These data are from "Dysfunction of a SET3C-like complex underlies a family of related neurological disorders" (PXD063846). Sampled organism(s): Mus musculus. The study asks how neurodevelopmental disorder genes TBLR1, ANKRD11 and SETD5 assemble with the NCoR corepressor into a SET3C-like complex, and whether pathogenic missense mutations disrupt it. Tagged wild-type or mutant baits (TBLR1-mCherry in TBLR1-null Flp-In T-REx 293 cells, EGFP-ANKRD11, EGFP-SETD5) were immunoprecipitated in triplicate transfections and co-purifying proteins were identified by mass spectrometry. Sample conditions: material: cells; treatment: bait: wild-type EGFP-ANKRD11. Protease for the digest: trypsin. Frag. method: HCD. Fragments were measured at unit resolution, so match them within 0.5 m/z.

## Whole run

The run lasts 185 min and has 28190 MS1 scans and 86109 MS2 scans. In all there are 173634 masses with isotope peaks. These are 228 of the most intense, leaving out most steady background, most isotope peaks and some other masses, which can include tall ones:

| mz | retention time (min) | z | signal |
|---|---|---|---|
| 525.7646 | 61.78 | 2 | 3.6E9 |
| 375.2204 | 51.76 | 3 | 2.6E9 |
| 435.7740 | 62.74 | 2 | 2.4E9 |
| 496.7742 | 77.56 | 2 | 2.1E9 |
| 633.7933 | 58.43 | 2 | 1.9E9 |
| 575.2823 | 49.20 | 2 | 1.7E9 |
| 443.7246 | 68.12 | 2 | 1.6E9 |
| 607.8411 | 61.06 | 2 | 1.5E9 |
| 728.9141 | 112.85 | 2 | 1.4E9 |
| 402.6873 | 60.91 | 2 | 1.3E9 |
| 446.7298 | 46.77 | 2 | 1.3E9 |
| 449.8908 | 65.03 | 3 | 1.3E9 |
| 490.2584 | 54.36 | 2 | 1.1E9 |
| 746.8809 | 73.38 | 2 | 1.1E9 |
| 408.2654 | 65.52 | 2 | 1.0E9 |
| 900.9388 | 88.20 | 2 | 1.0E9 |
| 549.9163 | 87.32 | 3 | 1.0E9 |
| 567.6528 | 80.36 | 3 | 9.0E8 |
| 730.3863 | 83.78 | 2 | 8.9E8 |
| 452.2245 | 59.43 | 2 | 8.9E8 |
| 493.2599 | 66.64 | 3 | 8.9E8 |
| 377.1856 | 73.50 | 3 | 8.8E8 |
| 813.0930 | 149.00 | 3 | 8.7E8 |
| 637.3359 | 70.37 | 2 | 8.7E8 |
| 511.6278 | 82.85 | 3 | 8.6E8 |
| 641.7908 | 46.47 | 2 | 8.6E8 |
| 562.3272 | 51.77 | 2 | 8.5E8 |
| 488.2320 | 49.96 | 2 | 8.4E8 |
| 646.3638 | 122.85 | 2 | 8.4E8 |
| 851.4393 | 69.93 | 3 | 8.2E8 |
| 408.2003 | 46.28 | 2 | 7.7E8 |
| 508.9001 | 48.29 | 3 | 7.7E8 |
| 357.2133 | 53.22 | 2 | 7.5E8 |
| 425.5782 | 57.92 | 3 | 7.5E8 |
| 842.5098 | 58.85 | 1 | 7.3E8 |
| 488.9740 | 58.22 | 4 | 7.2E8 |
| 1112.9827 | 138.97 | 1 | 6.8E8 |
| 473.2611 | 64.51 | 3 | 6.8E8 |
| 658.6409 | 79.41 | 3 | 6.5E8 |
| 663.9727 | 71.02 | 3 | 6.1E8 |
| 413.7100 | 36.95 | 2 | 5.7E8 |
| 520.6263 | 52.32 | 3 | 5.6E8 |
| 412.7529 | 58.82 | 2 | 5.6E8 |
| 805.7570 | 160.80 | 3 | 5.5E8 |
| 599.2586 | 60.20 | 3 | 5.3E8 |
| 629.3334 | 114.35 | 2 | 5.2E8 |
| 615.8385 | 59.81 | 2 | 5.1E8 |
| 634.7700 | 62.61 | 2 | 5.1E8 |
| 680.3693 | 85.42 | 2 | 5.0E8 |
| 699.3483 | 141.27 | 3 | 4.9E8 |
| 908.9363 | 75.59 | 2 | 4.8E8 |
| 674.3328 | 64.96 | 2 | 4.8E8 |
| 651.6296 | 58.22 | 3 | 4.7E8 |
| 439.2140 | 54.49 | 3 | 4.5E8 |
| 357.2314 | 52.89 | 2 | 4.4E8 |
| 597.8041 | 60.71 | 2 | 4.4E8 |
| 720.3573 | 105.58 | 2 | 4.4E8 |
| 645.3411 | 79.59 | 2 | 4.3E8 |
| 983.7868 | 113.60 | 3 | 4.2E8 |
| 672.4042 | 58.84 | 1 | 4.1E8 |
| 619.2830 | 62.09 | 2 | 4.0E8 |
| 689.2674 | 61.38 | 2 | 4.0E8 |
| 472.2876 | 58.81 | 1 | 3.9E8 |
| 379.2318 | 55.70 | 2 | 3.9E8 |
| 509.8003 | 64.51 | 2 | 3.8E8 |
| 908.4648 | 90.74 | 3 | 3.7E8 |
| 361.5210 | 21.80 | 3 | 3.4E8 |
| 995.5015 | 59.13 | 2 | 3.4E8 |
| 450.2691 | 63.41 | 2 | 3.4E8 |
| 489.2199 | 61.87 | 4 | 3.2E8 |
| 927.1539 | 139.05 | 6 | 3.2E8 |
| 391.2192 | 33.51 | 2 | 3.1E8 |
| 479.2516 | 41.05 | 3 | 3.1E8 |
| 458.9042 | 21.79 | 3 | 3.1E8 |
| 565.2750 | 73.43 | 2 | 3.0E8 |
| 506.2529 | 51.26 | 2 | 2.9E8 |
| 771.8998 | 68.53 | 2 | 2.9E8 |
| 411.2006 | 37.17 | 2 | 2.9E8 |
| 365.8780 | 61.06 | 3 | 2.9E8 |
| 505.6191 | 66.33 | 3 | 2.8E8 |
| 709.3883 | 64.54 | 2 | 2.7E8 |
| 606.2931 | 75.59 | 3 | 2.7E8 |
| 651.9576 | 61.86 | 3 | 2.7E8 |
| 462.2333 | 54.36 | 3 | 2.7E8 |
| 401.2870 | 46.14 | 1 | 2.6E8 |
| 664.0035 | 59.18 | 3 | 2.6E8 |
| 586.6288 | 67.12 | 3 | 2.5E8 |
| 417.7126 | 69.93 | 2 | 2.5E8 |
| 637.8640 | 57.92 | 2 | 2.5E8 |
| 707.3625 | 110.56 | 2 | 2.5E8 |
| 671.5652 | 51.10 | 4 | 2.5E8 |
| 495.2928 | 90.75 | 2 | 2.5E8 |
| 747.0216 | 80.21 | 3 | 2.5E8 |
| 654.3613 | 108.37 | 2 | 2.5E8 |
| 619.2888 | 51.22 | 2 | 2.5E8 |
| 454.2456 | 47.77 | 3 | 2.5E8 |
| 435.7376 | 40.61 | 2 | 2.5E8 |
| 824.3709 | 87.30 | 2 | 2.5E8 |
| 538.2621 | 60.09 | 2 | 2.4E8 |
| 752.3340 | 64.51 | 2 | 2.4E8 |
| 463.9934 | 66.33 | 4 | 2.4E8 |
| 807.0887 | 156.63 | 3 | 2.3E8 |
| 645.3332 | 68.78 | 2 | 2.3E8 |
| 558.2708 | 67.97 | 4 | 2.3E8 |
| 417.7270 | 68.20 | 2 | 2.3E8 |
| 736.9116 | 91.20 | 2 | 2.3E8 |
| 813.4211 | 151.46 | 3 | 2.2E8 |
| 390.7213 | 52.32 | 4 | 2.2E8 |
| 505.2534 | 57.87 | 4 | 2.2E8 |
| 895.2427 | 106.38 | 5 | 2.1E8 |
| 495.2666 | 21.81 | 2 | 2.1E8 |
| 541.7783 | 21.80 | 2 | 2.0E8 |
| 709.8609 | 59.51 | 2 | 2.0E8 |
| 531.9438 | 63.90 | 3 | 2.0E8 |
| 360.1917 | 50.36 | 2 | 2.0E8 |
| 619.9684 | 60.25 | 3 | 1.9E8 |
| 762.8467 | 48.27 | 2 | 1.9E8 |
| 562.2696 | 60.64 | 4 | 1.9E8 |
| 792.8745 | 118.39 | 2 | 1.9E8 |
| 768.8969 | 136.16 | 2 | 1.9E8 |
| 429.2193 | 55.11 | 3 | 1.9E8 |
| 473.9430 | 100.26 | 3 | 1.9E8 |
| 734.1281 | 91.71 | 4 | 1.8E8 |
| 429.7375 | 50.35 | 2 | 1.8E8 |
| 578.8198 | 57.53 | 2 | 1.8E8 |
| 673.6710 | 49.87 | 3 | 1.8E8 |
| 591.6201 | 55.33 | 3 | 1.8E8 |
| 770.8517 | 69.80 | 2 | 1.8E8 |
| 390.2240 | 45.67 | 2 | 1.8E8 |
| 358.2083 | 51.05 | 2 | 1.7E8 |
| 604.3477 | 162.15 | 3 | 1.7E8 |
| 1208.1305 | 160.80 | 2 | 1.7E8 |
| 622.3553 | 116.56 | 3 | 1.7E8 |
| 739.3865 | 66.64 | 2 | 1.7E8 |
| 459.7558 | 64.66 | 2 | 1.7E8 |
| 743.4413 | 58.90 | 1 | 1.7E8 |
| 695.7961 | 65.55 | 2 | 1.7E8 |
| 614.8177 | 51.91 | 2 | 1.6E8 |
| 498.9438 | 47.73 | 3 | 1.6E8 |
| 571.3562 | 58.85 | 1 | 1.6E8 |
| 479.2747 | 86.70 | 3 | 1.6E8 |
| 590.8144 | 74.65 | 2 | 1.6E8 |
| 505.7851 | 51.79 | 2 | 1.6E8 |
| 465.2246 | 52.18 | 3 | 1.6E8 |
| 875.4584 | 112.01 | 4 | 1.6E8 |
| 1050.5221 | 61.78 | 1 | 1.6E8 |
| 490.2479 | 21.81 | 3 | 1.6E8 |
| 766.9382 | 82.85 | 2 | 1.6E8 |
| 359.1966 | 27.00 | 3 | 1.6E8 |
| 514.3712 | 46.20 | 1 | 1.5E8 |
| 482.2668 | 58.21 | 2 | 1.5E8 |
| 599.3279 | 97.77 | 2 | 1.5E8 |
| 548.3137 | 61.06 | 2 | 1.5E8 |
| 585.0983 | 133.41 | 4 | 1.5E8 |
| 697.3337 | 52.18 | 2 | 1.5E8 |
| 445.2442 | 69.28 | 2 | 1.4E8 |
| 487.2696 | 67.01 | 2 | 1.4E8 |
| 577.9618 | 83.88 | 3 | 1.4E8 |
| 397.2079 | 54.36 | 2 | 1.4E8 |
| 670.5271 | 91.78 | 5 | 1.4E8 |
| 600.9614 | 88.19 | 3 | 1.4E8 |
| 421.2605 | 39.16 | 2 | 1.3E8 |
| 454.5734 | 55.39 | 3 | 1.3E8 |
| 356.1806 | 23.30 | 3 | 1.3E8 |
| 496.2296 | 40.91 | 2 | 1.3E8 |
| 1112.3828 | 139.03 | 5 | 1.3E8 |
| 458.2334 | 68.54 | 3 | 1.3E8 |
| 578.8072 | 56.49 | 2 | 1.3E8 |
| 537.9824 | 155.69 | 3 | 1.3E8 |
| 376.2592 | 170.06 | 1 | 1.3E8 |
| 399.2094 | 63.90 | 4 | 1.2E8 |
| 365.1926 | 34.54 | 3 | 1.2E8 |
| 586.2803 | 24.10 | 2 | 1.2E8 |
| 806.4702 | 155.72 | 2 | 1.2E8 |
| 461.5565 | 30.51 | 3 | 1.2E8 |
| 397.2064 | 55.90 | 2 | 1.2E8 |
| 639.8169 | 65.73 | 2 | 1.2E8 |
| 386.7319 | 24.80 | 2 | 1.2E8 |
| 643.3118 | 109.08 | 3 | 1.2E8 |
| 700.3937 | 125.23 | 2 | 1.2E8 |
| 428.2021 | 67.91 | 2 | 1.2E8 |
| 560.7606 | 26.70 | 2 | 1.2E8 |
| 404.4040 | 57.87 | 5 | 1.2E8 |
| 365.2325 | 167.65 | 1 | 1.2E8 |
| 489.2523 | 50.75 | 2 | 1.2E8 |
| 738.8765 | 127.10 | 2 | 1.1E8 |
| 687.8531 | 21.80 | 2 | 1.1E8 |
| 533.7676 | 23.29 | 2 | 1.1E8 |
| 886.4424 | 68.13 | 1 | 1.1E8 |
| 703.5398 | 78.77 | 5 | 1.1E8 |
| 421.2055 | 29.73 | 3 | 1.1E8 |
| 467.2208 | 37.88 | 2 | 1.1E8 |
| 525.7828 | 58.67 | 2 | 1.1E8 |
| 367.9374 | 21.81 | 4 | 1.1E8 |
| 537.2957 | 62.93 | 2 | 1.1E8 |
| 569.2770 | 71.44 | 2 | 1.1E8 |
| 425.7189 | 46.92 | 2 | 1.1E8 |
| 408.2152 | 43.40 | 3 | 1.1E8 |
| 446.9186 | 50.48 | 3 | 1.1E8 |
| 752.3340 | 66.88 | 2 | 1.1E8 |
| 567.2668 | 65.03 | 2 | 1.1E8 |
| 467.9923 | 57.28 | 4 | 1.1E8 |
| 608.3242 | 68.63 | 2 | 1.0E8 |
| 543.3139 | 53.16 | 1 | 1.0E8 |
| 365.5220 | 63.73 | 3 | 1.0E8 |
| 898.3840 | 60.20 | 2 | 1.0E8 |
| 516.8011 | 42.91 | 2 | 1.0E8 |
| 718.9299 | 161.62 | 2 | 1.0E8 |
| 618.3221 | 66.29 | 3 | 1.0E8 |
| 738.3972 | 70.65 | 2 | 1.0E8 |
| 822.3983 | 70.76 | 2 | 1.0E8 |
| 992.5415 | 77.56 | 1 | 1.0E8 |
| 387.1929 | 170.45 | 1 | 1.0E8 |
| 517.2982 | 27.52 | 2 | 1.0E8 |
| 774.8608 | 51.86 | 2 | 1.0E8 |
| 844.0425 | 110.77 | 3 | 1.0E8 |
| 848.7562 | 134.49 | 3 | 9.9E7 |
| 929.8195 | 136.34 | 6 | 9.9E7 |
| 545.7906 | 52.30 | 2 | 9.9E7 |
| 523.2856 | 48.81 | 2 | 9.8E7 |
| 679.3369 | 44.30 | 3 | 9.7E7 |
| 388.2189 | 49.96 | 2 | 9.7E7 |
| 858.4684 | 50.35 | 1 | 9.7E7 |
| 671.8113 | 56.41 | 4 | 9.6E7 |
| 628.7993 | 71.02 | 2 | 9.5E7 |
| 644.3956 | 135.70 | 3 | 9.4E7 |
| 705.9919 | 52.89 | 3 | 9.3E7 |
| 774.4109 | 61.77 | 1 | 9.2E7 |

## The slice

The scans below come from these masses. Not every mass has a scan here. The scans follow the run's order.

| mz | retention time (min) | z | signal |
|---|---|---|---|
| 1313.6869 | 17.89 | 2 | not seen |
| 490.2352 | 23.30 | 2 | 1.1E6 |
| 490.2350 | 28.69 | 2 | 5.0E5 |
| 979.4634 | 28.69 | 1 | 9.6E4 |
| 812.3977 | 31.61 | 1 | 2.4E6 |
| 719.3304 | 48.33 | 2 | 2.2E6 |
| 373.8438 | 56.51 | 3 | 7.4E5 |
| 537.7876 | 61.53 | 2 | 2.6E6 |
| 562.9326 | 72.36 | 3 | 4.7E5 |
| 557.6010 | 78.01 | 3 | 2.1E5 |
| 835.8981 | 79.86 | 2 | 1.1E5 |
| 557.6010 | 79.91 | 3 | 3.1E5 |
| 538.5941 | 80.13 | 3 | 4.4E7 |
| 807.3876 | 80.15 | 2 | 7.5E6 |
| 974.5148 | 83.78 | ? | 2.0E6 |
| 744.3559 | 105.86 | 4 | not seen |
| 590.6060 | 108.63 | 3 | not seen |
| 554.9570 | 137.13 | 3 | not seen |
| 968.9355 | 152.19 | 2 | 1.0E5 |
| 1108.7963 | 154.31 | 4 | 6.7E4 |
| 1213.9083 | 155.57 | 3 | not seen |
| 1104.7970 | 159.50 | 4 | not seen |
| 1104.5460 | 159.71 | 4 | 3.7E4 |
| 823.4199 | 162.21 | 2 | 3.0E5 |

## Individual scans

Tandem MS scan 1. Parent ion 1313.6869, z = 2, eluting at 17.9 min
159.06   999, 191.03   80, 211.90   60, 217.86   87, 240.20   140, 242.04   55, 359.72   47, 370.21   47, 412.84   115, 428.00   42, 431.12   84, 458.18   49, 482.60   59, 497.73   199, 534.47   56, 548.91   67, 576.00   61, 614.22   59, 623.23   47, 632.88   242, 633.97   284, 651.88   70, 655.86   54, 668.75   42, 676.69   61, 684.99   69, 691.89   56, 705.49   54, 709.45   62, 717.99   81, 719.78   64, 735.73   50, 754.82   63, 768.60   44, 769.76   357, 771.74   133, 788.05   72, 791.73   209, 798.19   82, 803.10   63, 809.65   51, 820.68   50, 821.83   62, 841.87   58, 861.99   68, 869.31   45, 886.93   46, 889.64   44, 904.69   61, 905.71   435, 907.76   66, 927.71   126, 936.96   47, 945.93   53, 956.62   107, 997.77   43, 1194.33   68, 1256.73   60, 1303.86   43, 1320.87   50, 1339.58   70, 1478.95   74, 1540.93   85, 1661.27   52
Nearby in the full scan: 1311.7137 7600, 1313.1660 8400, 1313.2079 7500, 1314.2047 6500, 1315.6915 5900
Top hit: no confident match

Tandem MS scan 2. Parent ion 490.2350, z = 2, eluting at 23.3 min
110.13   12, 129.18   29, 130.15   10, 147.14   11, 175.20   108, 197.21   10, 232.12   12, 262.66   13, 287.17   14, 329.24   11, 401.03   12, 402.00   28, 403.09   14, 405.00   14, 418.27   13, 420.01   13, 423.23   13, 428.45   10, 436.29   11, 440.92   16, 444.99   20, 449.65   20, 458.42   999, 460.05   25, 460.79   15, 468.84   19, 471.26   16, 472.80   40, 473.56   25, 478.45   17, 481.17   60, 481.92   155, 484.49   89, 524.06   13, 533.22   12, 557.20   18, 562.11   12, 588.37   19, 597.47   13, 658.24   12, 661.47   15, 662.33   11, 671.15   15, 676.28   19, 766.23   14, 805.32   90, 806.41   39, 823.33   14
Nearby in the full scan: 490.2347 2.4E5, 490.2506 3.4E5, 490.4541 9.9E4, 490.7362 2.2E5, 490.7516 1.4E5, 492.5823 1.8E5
Top hit: GRDVETM(+15.99)R
ID confidence: favoured
Other candidates: n/a
Peak labels: 175.20 is y1 | 481.17 is precursor-H2O²⁺ | 805.32 is b7 | 806.41 is b7+i

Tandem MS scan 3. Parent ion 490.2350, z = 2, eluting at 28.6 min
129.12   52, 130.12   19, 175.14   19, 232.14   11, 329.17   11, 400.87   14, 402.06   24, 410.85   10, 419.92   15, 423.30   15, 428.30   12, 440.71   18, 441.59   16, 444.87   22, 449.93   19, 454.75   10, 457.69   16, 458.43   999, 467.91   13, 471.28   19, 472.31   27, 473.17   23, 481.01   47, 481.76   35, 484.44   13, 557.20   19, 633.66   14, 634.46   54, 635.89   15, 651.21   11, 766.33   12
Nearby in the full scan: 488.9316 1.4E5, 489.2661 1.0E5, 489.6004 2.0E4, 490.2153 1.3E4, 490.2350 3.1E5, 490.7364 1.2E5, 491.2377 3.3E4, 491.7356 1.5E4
Top hit: GRDVETM(+15.99)R
ID confidence: probable
Other candidates: n/a
Peak labels: 634.46 is y5-NH3

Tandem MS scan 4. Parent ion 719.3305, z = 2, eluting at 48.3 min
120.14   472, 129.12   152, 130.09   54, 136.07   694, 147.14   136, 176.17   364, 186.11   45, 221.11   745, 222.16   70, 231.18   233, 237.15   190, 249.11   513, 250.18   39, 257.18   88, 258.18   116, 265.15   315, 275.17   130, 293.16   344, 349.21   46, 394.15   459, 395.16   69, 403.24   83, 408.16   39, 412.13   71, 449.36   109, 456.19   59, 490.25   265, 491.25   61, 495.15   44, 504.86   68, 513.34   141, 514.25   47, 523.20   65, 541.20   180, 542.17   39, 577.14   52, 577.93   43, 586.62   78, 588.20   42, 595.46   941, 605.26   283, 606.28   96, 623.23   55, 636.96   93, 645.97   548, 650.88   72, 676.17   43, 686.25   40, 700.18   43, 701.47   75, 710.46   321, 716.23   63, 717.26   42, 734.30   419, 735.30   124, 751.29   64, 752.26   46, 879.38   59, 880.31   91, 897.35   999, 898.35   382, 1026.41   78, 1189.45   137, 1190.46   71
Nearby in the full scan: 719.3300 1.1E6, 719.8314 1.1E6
Top hit: FTYEYEDSKQK
ID confidence: secure
Other candidates: n/a
Peak labels: 129.12 is y1-H2O | 136.07 is immonium Y | 147.14 is y1 | 221.11 is a2 | 231.18 is b2-H2O | 249.11 is b2 | 257.18 is y2-H2O | 258.18 is y2-NH3 | 275.17 is y2 | 394.15 is b3-H2O | 403.24 is y3 | 412.13 is b3 | 449.36 is y7²⁺ | 490.25 is y4 | 491.25 is y4+i | 523.20 is b4-H2O | 541.20 is b4 | 542.17 is b4+i | 588.20 is y5-NH3 | 595.46 is y9²⁺ | 605.26 is y5 | 606.28 is y5+i | 636.96 is y10-H2O²⁺ | 645.97 is y10²⁺ | 676.17 is a5 | 686.25 is b5-H2O | 710.46 is precursor-H2O²⁺ | 716.23 is y6-H2O | 734.30 is y6 | 735.30 is y6+i | 879.38 is y7-H2O | 880.31 is y7-NH3 | 897.35 is y7 | 898.35 is y7+i | 1026.41 is y8 | 1189.45 is y9 | 1190.46 is y9+i

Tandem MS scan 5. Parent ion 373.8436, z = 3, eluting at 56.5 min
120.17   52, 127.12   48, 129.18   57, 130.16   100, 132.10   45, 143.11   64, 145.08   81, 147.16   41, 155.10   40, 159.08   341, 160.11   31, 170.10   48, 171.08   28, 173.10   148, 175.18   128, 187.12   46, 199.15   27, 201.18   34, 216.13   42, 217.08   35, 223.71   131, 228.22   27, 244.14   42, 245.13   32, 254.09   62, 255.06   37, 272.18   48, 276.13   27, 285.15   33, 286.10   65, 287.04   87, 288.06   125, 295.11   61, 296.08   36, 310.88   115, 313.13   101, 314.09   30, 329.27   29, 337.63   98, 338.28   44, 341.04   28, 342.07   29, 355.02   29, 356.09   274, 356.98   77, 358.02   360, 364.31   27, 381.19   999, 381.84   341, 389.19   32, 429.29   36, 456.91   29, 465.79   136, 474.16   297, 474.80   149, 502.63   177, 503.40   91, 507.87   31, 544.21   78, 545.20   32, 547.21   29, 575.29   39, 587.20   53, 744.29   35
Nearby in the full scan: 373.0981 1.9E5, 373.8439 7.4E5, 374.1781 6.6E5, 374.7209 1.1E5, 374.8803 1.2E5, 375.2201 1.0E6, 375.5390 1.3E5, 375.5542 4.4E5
Top hit: DGWSLDRDR
ID confidence: secure
Other candidates: n/a
Peak labels: 145.08 is a2 | 159.08 is immonium W | 173.10 is b2 | 175.18 is y1 | 223.71 is b4²⁺ or y3²⁺ | 337.63 is b6²⁺ or y5²⁺ | 381.19 is y6²⁺ | 474.16 is y7²⁺ | 502.63 is y8²⁺

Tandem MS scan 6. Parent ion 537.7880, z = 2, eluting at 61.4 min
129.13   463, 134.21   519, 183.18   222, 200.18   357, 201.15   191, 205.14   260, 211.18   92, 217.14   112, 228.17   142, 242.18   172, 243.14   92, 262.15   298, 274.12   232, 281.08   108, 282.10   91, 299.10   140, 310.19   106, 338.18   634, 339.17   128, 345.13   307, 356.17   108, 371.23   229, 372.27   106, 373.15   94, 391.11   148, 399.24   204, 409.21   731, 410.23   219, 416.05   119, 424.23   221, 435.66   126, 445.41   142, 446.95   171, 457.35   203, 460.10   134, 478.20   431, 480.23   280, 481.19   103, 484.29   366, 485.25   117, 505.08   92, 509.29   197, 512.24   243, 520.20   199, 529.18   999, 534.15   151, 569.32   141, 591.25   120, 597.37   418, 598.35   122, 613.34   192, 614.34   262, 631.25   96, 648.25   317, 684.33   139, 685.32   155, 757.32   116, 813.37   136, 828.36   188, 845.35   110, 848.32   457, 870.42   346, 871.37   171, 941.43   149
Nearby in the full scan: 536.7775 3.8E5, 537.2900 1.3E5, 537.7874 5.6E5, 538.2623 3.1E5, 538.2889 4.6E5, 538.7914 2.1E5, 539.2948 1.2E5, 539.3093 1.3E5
Top hit: IKELISEGAD
ID confidence: secure
Other candidates: n/a
Peak labels: 134.21 is y1 | 205.14 is y2 | 242.18 is b2 | 262.15 is y3 | 371.23 is b3 | 391.11 is y4 | 478.20 is y5 | 484.29 is b4 | 485.25 is b4+i | 529.18 is precursor-H2O²⁺ | 591.25 is y6 | 597.37 is b5 | 598.35 is b5+i | 870.42 is b8 | 871.37 is b8+i

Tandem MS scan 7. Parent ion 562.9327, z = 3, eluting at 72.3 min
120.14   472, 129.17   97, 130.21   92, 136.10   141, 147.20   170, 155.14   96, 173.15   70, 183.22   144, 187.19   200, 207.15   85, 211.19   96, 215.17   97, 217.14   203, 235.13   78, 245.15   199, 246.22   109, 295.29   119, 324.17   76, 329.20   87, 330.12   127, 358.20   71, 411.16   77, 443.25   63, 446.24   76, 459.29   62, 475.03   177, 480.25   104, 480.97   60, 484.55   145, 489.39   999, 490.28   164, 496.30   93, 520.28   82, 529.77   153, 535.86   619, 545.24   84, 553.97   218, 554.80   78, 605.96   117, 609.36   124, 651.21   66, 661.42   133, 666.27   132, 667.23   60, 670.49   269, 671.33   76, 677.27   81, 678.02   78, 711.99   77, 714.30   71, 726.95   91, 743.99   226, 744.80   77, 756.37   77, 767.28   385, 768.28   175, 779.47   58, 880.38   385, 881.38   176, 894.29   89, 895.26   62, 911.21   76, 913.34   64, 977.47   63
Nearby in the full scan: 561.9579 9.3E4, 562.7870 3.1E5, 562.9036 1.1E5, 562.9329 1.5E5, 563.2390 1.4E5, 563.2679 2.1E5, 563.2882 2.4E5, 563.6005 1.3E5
Top hit: EAM(+15.99)EH(+57.02)PYFYTVVK
ID confidence: favoured
Other candidates: n/a
Peak labels: 120.14 is immonium F | 129.17 is y1-H2O | 136.10 is immonium Y | 147.20 is y1 | 330.12 is b3-H2O | 446.24 is y4 | 459.29 is b4-H2O | 520.28 is y12³⁺ | 605.96 is y9²⁺ | 609.36 is y5 | 670.49 is y10²⁺ | 743.99 is y11²⁺ | 756.37 is y6 | 779.47 is y12²⁺ | 913.34 is b7-H2O

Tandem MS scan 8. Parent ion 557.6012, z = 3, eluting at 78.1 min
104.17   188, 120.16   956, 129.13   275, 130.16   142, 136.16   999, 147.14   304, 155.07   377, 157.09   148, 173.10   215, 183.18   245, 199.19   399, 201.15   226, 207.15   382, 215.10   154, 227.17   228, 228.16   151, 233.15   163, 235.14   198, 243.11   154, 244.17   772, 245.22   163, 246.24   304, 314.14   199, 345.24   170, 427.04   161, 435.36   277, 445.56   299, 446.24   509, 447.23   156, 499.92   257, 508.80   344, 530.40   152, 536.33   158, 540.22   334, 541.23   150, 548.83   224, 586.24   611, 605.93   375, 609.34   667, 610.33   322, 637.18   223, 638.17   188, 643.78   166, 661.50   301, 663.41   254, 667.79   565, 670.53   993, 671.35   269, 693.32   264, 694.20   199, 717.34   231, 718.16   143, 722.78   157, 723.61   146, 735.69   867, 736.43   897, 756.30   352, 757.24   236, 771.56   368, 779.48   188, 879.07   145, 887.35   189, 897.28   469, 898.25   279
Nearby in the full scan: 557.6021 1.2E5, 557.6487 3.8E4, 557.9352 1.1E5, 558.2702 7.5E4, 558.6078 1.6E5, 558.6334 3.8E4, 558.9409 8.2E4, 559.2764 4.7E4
Top hit: EAMEH(+57.02)PYFYTVVK
ID confidence: probable
Other candidates: n/a
Peak labels: 104.17 is immonium M | 120.16 is immonium F | 129.13 is y1-H2O | 136.16 is immonium Y | 147.14 is y1 | 173.10 is a2 or y3²⁺ | 201.15 is b2 | 246.24 is y2 | 314.14 is b3-H2O | 345.24 is y3 | 446.24 is y4 | 447.23 is y4+i | 499.92 is y8-H2O²⁺ | 508.80 is y8²⁺ | 605.93 is y9²⁺ | 609.34 is y5 | 610.33 is y5+i | 637.18 is b5-H2O | 670.53 is y10²⁺ | 735.69 is y11²⁺ | 756.30 is y6 | 771.56 is y12²⁺

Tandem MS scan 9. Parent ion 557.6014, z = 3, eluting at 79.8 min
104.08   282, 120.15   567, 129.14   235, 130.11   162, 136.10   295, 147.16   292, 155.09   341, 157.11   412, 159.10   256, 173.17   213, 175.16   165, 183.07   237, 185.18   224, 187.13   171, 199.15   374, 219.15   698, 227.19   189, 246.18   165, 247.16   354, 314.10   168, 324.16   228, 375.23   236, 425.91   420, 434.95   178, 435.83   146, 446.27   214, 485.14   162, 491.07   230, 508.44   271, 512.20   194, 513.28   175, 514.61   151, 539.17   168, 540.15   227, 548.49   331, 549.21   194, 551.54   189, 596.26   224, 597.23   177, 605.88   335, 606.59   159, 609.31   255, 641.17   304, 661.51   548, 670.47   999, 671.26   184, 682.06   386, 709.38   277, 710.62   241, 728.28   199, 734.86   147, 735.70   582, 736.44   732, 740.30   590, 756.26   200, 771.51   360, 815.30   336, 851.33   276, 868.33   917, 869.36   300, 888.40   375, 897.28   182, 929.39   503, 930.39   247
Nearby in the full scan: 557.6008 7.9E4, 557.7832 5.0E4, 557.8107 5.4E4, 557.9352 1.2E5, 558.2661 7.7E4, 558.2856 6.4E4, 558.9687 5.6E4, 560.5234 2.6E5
The same precursor as scan 8, but 2 min later. Shared peaks include that scan's y2, y4, y5, y6, y9²⁺, y10²⁺, y11²⁺ and y12²⁺.
Top hit: EAMEH(+57.02)PYFYTVVK
ID confidence: probable
Other candidates: n/a
Peak labels: 104.08 is immonium M | 120.15 is immonium F | 129.14 is y1-H2O | 136.10 is immonium Y | 147.16 is y1 | 173.17 is a2 or y3²⁺ | 183.07 is b2-H2O | 246.18 is y2 | 314.10 is b3-H2O | 446.27 is y4 | 491.07 is y11³⁺ | 605.88 is y9²⁺ | 609.31 is y5 | 670.47 is y10²⁺ | 735.70 is y11²⁺ | 756.26 is y6 | 771.51 is y12²⁺

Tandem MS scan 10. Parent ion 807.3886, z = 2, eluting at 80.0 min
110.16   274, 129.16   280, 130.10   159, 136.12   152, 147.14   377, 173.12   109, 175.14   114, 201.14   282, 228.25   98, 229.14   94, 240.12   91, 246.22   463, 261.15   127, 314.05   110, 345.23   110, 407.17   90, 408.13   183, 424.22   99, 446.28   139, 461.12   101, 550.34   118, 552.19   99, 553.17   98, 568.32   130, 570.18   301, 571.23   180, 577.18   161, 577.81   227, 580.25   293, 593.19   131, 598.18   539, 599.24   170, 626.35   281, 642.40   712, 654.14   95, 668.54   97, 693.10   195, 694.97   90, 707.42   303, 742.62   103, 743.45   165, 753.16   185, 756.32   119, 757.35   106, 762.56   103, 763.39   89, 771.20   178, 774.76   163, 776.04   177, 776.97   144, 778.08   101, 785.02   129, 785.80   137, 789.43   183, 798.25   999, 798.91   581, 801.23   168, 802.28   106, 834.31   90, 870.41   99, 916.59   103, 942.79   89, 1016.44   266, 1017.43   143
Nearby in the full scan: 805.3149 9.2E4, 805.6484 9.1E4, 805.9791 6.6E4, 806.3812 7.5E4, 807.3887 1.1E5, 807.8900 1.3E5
Compared with scan 8, this peptide measures about 57.02 Da lighter. Shared peaks include that scan's b2, y1, y2, y3, y4 and y6. Shifted by that mass, divided by the ion's charge: that scan's y11²⁺ to 707.42.
Top hit: EAMEHPYFYTVVK
ID confidence: secure
Other candidates: n/a
Peak labels: 110.16 is immonium H | 129.16 is y1-H2O | 136.12 is immonium Y | 147.14 is y1 | 173.12 is a2 | 201.14 is b2 | 228.25 is y2-H2O | 246.22 is y2 | 314.05 is b3-H2O | 345.23 is y3 | 446.28 is y4 | 461.12 is b4 | 570.18 is a5 | 580.25 is b5-H2O | 598.18 is b5 | 599.24 is b5+i | 707.42 is y11²⁺ | 756.32 is y6 | 798.25 is precursor-H2O²⁺ | 1016.44 is y8 | 1017.43 is y8+i

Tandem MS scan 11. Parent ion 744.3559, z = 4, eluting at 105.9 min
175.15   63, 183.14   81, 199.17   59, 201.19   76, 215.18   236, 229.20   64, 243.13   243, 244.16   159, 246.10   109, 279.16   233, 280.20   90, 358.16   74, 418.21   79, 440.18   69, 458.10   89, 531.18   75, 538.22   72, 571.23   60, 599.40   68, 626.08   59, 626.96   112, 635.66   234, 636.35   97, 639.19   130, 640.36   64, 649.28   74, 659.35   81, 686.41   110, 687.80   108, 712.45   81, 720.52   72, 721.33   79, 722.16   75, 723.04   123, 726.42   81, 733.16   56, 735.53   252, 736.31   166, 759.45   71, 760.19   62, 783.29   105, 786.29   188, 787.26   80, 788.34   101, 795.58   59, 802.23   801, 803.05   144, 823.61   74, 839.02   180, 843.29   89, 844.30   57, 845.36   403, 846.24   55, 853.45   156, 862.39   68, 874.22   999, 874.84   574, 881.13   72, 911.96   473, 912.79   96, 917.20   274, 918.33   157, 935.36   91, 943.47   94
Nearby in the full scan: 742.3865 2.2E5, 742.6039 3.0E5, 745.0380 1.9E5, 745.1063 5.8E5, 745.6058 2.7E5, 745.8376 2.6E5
Top hit: LSELLRYYTSASGDEM(+15.99)VSLKDYC(+57.02)TR isolated at M+1
ID confidence: secure
Other candidates: n/a
Peak labels: 175.15 is y1 | 183.14 is b2-H2O | 201.19 is b2 | 418.21 is y3-H2O | 599.40 is y4 | 712.45 is b6 | 721.33 is b13²⁺ | 795.58 is y13²⁺ | 839.02 is y14²⁺ | 843.29 is b15²⁺ | 874.22 is y15²⁺ | 917.20 is b16²⁺

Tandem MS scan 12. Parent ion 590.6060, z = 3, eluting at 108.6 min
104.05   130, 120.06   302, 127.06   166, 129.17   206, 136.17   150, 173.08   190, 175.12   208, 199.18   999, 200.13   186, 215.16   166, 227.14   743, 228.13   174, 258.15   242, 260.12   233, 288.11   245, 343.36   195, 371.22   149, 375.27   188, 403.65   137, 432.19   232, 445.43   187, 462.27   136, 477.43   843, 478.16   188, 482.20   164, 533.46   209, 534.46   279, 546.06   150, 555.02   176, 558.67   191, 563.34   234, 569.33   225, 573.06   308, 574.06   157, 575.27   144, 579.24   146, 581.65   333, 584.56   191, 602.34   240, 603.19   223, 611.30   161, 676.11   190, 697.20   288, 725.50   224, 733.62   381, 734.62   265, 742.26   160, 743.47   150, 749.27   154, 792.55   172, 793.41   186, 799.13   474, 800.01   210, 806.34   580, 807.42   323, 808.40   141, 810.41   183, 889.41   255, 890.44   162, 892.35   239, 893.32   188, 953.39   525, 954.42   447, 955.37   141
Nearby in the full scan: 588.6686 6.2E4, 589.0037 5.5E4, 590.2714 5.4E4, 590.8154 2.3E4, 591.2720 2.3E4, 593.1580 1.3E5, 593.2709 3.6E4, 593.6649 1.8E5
Top hit: GDMDELEKEM(+15.99)LSVEK isolated at M+1
ID confidence: uncertain
Other candidates: GDM(+15.99)DELEKEMLSVEK isolated at M+1 [uncertain]
The fragments leave the site open.
Peak labels, taking the likeliest candidate: 104.05 is immonium M | 129.17 is y1-H2O | 173.08 is b2 | 258.15 is y2-H2O | 375.27 is y3 | 462.27 is y4 | 555.02 is y9²⁺ | 584.56 is precursor-H2O³⁺ | 611.30 is y10²⁺ | 676.11 is y11²⁺ | 733.62 is y12²⁺ | 799.13 is y13²⁺

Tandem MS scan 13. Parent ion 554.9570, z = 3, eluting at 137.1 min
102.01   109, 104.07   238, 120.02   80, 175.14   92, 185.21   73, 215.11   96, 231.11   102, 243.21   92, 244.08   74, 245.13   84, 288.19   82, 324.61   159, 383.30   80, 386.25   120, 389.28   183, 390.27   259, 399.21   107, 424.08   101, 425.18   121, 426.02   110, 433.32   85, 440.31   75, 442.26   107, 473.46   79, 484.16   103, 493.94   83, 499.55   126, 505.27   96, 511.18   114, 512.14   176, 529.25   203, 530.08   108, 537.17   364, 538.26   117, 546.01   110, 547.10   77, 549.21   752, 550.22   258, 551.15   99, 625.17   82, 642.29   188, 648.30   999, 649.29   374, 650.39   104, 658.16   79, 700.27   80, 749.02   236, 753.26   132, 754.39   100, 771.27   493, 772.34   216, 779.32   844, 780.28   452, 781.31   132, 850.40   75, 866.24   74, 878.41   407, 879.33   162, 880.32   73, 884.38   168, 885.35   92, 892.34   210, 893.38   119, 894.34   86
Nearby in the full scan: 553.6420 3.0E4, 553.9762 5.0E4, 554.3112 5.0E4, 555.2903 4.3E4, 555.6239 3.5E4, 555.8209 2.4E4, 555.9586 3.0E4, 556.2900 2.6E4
Top hit: QESALIELMVC(+57.02)TIR
ID confidence: secure
Other candidates: n/a
Peak labels: 104.07 is immonium M | 175.14 is y1 | 288.19 is y2 | 324.61 is y5²⁺ | 386.25 is b7²⁺ | 389.28 is y3 | 390.27 is y6²⁺ | 511.18 is y8²⁺ or b5-H2O | 512.14 is b5-NH3 | 529.25 is b5 | 549.21 is y4 | 550.22 is y4+i | 642.29 is b6 | 648.30 is y5 | 649.29 is y5+i | 771.27 is b7 | 772.34 is b7+i | 779.32 is y6 | 780.28 is y6+i | 884.38 is b8 | 885.35 is b8+i | 892.34 is y7 | 893.38 is y7+i

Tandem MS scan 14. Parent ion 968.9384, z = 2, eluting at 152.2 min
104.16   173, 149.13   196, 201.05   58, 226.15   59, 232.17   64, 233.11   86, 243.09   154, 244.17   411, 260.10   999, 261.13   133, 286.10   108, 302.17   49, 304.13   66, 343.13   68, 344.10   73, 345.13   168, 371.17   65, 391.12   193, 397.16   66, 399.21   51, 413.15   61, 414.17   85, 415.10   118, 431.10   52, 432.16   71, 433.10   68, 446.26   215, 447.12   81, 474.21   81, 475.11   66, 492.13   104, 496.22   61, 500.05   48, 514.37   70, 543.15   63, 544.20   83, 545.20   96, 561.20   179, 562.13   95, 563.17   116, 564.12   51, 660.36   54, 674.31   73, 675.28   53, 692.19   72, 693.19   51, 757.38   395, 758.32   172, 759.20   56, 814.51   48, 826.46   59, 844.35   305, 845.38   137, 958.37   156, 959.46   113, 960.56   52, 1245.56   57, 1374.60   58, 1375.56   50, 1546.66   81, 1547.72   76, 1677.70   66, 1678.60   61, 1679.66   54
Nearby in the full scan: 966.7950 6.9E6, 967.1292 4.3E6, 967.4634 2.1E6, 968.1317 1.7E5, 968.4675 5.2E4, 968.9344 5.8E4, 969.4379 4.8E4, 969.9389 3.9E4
Top hit: MQMTAEESANSPVDTTPK
ID confidence: secure
Other candidates: n/a
Peak labels: 226.15 is y2-H2O | 232.17 is a2 | 243.09 is b2-NH3 | 244.17 is y2 | 260.10 is b2 | 345.13 is y3 | 391.12 is b3 | 446.26 is y4 | 447.12 is y4+i | 474.21 is b4-H2O | 492.13 is b4 | 543.15 is y5-H2O | 544.20 is y5-NH3 | 545.20 is b5-H2O | 561.20 is y5 | 563.17 is b5 | 564.12 is b5+i | 660.36 is y6 | 674.31 is b6-H2O | 692.19 is b6 | 757.38 is y7 | 758.32 is y7+i | 826.46 is y8-H2O | 844.35 is y8 | 845.38 is y8+i | 958.37 is y9 | 959.46 is y9+i | 1245.56 is y12 | 1374.60 is y13 | 1375.56 is y13+i | 1546.66 is y15 | 1547.72 is y15+i | 1677.70 is y16 | 1678.60 is y16+i

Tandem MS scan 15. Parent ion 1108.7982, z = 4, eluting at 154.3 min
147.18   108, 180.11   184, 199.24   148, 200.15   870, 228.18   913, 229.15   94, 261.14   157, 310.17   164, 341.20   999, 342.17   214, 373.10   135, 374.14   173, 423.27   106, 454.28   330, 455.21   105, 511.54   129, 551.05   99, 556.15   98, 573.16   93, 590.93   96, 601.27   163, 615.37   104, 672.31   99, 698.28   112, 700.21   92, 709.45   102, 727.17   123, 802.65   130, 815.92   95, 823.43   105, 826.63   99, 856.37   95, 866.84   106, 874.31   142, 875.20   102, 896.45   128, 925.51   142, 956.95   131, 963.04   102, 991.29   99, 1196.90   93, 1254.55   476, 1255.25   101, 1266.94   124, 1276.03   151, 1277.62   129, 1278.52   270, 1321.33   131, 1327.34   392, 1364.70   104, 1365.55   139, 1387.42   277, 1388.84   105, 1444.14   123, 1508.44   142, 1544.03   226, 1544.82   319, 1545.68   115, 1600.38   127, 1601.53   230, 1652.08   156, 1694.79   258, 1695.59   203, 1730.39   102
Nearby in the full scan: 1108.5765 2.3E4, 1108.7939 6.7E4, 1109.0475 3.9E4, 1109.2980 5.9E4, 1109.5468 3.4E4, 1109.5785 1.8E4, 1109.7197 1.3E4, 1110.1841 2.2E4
Top hit: NILIM(+15.99)AGDEASTIAEIIEEC(+57.02)GGLEKIEVLQQHEN(+0.98)EDIYK
ID confidence: uncertain
Other candidates: NILIM(+15.99)AGDEASTIAEIIEEC(+57.02)GGLEKIEVLQQHENEDIYK isolated at M+1 [outside chance]; NILIM(+15.99)AGDEASTIAEIIEEC(+57.02)GGLEKIEVLQ(+0.98)QHENEDIYK [outside chance]; NILIM(+15.99)AGDEASTIAEIIEEC(+57.02)GGLEKIEVLQQ(+0.98)HENEDIYK [outside chance]
Either deamidation, or the instrument picked a heavier isotope.
Peak labels, taking the likeliest candidate: 147.18 is y1 | 200.15 is a2 | 228.18 is b2 | 310.17 is y2 | 341.20 is b3 | 423.27 is y3 | 454.28 is b4 | 455.21 is b4+i | 601.27 is b5 | 672.31 is b6 | 709.45 is y11²⁺ | 823.43 is y13²⁺ | 925.51 is y23³⁺ | 1196.90 is y31³⁺ | 1254.55 is y33³⁺ | 1266.94 is y21²⁺ | 1327.34 is y35³⁺ | 1364.70 is y36³⁺ | 1444.14 is y24²⁺ | 1508.44 is b28²⁺ | 1694.79 is y29²⁺ | 1730.39 is y30²⁺

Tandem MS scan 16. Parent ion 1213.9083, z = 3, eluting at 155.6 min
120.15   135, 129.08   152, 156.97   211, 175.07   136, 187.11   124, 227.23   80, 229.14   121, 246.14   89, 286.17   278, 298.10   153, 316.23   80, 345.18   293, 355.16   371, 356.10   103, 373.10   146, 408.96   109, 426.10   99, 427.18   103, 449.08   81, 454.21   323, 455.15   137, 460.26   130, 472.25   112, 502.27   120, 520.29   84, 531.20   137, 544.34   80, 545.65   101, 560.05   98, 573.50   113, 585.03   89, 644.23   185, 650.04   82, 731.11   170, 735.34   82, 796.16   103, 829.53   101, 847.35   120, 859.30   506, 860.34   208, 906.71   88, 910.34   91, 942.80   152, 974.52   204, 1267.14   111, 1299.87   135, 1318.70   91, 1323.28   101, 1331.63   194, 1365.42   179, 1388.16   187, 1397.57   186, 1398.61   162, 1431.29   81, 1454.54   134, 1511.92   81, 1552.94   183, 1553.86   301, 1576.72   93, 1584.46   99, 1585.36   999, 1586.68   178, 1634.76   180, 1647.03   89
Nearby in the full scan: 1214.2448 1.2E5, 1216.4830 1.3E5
Top hit: GVESVFDIMEM(+15.99)EDEERNALLQLTDSQIADVAR
ID confidence: probable
Other candidates: n/a
Peak labels: 120.15 is immonium F | 129.08 is a2 | 156.97 is b2 | 175.07 is y1 | 229.14 is y2-NH3 | 246.14 is y2 | 286.17 is b3 | 345.18 is y3 | 355.16 is b4-H2O | 356.10 is b4-H2O+i | 373.10 is b4 | 454.21 is b5-H2O | 460.26 is y4 | 472.25 is b5 | 531.20 is y5 | 644.23 is y6 | 796.16 is y21³⁺ | 847.35 is b8 | 859.30 is y8 | 860.34 is y8+i | 942.80 is y17²⁺ | 974.52 is y9 | 1267.14 is y22²⁺ | 1331.63 is y23²⁺ | 1365.42 is b12-H2O | 1388.16 is y24-H2O²⁺ | 1397.57 is y24²⁺ | 1634.76 is y28²⁺

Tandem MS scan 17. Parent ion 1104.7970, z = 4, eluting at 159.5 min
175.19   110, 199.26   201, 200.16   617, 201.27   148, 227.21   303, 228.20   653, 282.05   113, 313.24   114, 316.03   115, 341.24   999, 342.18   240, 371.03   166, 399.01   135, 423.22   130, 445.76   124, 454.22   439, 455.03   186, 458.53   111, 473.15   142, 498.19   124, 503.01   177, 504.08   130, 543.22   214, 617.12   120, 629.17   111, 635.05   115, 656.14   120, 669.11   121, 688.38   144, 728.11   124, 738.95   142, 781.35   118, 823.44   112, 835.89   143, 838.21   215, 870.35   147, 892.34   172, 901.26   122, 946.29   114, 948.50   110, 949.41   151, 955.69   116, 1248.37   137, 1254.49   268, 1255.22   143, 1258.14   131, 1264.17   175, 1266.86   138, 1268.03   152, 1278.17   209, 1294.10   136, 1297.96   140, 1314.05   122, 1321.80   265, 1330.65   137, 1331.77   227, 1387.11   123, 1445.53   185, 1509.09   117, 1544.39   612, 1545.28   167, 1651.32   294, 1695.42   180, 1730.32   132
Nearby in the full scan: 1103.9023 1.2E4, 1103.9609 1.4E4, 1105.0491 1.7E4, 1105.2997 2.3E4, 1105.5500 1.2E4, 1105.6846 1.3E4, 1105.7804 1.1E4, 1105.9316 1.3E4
Top hit: NILIMAGDEASTIAEIIEEC(+57.02)GGLEKIEVLQQHENEDIYK isolated at M+1
ID confidence: favoured
Other candidates: NILIMAGDEASTIAEIIEEC(+57.02)GGLEKIEVLQ(+0.98)QHENEDIYK [outside chance]
Either deamidation, or the instrument picked a heavier isotope.
Peak labels, taking the likeliest candidate: 200.16 is a2 | 228.20 is b2 | 313.24 is a3 | 341.24 is b3 | 423.22 is y3 | 454.22 is b4 | 455.03 is b4+i | 781.35 is y6 | 892.34 is y7-H2O | 1330.65 is y22²⁺ | 1331.77 is b36³⁺ | 1387.11 is y23²⁺ | 1651.32 is y28²⁺ | 1730.32 is y30²⁺

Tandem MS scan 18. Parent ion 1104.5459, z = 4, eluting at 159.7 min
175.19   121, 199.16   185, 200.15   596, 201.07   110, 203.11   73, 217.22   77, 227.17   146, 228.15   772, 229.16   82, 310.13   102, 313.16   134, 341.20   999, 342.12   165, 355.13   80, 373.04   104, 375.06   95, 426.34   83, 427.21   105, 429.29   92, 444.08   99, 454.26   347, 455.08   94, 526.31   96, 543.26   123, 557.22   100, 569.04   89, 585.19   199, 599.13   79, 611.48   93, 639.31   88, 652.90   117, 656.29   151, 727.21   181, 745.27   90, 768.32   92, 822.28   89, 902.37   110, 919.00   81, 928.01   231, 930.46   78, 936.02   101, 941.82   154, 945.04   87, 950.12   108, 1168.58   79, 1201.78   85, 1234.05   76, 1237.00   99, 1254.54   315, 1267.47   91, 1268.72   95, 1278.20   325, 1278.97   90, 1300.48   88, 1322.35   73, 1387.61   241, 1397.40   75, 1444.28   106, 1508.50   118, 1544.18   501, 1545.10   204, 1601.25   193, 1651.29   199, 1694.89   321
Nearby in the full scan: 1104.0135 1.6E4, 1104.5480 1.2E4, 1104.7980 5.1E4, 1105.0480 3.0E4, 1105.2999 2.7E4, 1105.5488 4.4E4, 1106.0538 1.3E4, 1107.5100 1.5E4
Top hit: NILIMAGDEASTIAEIIEEC(+57.02)GGLEKIEVLQQHENEDIYK
ID confidence: probable
Other candidates: n/a
Peak labels: 200.15 is a2 | 203.11 is y3-H2O²⁺ | 228.15 is b2 | 310.13 is y2 | 313.16 is a3 | 341.20 is b3 | 426.34 is a4 | 454.26 is b4 | 455.08 is b4+i | 557.22 is a5 | 585.19 is b5 | 639.31 is b6-NH3 | 656.29 is b6 | 1201.78 is y20²⁺ | 1387.61 is y23²⁺ | 1508.50 is y25²⁺ | 1544.18 is y26²⁺ | 1651.29 is y28²⁺

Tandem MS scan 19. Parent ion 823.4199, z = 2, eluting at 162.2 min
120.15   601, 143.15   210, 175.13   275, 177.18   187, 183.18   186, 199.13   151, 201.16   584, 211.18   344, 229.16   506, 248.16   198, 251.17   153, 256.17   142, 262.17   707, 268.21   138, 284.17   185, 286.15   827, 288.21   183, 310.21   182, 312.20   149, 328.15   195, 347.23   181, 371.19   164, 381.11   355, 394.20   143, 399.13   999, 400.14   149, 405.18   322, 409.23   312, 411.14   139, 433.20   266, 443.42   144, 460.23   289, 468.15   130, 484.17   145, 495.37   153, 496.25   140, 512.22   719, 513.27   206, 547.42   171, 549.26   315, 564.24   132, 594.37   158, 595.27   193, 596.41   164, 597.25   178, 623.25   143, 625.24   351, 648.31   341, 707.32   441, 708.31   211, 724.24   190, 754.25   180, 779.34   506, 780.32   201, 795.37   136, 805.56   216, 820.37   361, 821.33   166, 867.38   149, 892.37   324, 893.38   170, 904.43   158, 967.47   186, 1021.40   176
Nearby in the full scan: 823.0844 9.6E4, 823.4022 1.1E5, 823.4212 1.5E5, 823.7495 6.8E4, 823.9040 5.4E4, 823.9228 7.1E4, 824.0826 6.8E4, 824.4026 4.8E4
Compared with scan 13, this peptide measures about 17.02 Da lighter. Recurring here: scan 13's y1, y2, y4, y5, y6 and y7. Shifted by that mass: scan 13's b5 to 512.22, b6 to 625.24, b7 to 754.25, b8 to 867.38.
Top hit: (-17.03)-QESALIELMVC(+57.02)TIR
ID confidence: secure
Other candidates: n/a
Peak labels: 175.13 is y1 | 288.21 is y2 | 328.15 is b3 | 371.19 is y3-H2O or a4 | 381.11 is b4-H2O | 399.13 is b4 | 400.14 is b4+i | 484.17 is a5 | 512.22 is b5 | 513.27 is b5+i | 549.26 is y4 | 597.25 is a6 | 625.24 is b6 | 648.31 is y5 | 754.25 is b7 | 779.34 is y6 | 780.32 is y6+i | 867.38 is b8 | 892.37 is y7 | 893.38 is y7+i | 1021.40 is y8

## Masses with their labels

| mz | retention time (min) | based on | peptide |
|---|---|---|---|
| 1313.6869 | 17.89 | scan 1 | unassigned |
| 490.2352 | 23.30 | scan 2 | GRDVETM(+15.99)R (uncertain) |
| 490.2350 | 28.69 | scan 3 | GRDVETM(+15.99)R |
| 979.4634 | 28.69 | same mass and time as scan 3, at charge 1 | GRDVETM(+15.99)R |
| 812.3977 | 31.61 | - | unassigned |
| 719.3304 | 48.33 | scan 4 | FTYEYEDSKQK |
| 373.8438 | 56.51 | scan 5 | DGWSLDRDR |
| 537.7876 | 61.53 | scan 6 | IKELISEGAD |
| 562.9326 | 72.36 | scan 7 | EAM(+15.99)EH(+57.02)PYFYTVVK (uncertain) |
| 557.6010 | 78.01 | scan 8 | EAMEH(+57.02)PYFYTVVK |
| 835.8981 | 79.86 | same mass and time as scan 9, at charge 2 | EAMEH(+57.02)PYFYTVVK |
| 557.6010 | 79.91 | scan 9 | EAMEH(+57.02)PYFYTVVK |
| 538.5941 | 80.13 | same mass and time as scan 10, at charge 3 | EAMEHPYFYTVVK |
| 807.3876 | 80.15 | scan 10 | EAMEHPYFYTVVK |
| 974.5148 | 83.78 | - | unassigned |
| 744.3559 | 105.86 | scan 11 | LSELLRYYTSASGDEM(+15.99)VSLKDYC(+57.02)TR isolated at M+1 |
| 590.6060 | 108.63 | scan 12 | GDMDELEKEM(+15.99)LSVEK isolated at M+1 (site uncertain) |
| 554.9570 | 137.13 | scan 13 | QESALIELMVC(+57.02)TIR |
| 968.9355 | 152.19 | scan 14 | MQMTAEESANSPVDTTPK |
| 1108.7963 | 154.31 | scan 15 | NILIM(+15.99)AGDEASTIAEIIEEC(+57.02)GGLEKIEVLQQHEN(+0.98)EDIYK (uncertain) |
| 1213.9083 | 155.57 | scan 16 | GVESVFDIMEM(+15.99)EDEERNALLQLTDSQIADVAR |
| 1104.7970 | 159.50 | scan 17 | NILIMAGDEASTIAEIIEEC(+57.02)GGLEKIEVLQQHENEDIYK isolated at M+1 (uncertain) |
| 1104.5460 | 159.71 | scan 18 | NILIMAGDEASTIAEIIEEC(+57.02)GGLEKIEVLQQHENEDIYK |
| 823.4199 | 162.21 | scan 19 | (-17.03)-QESALIELMVC(+57.02)TIR |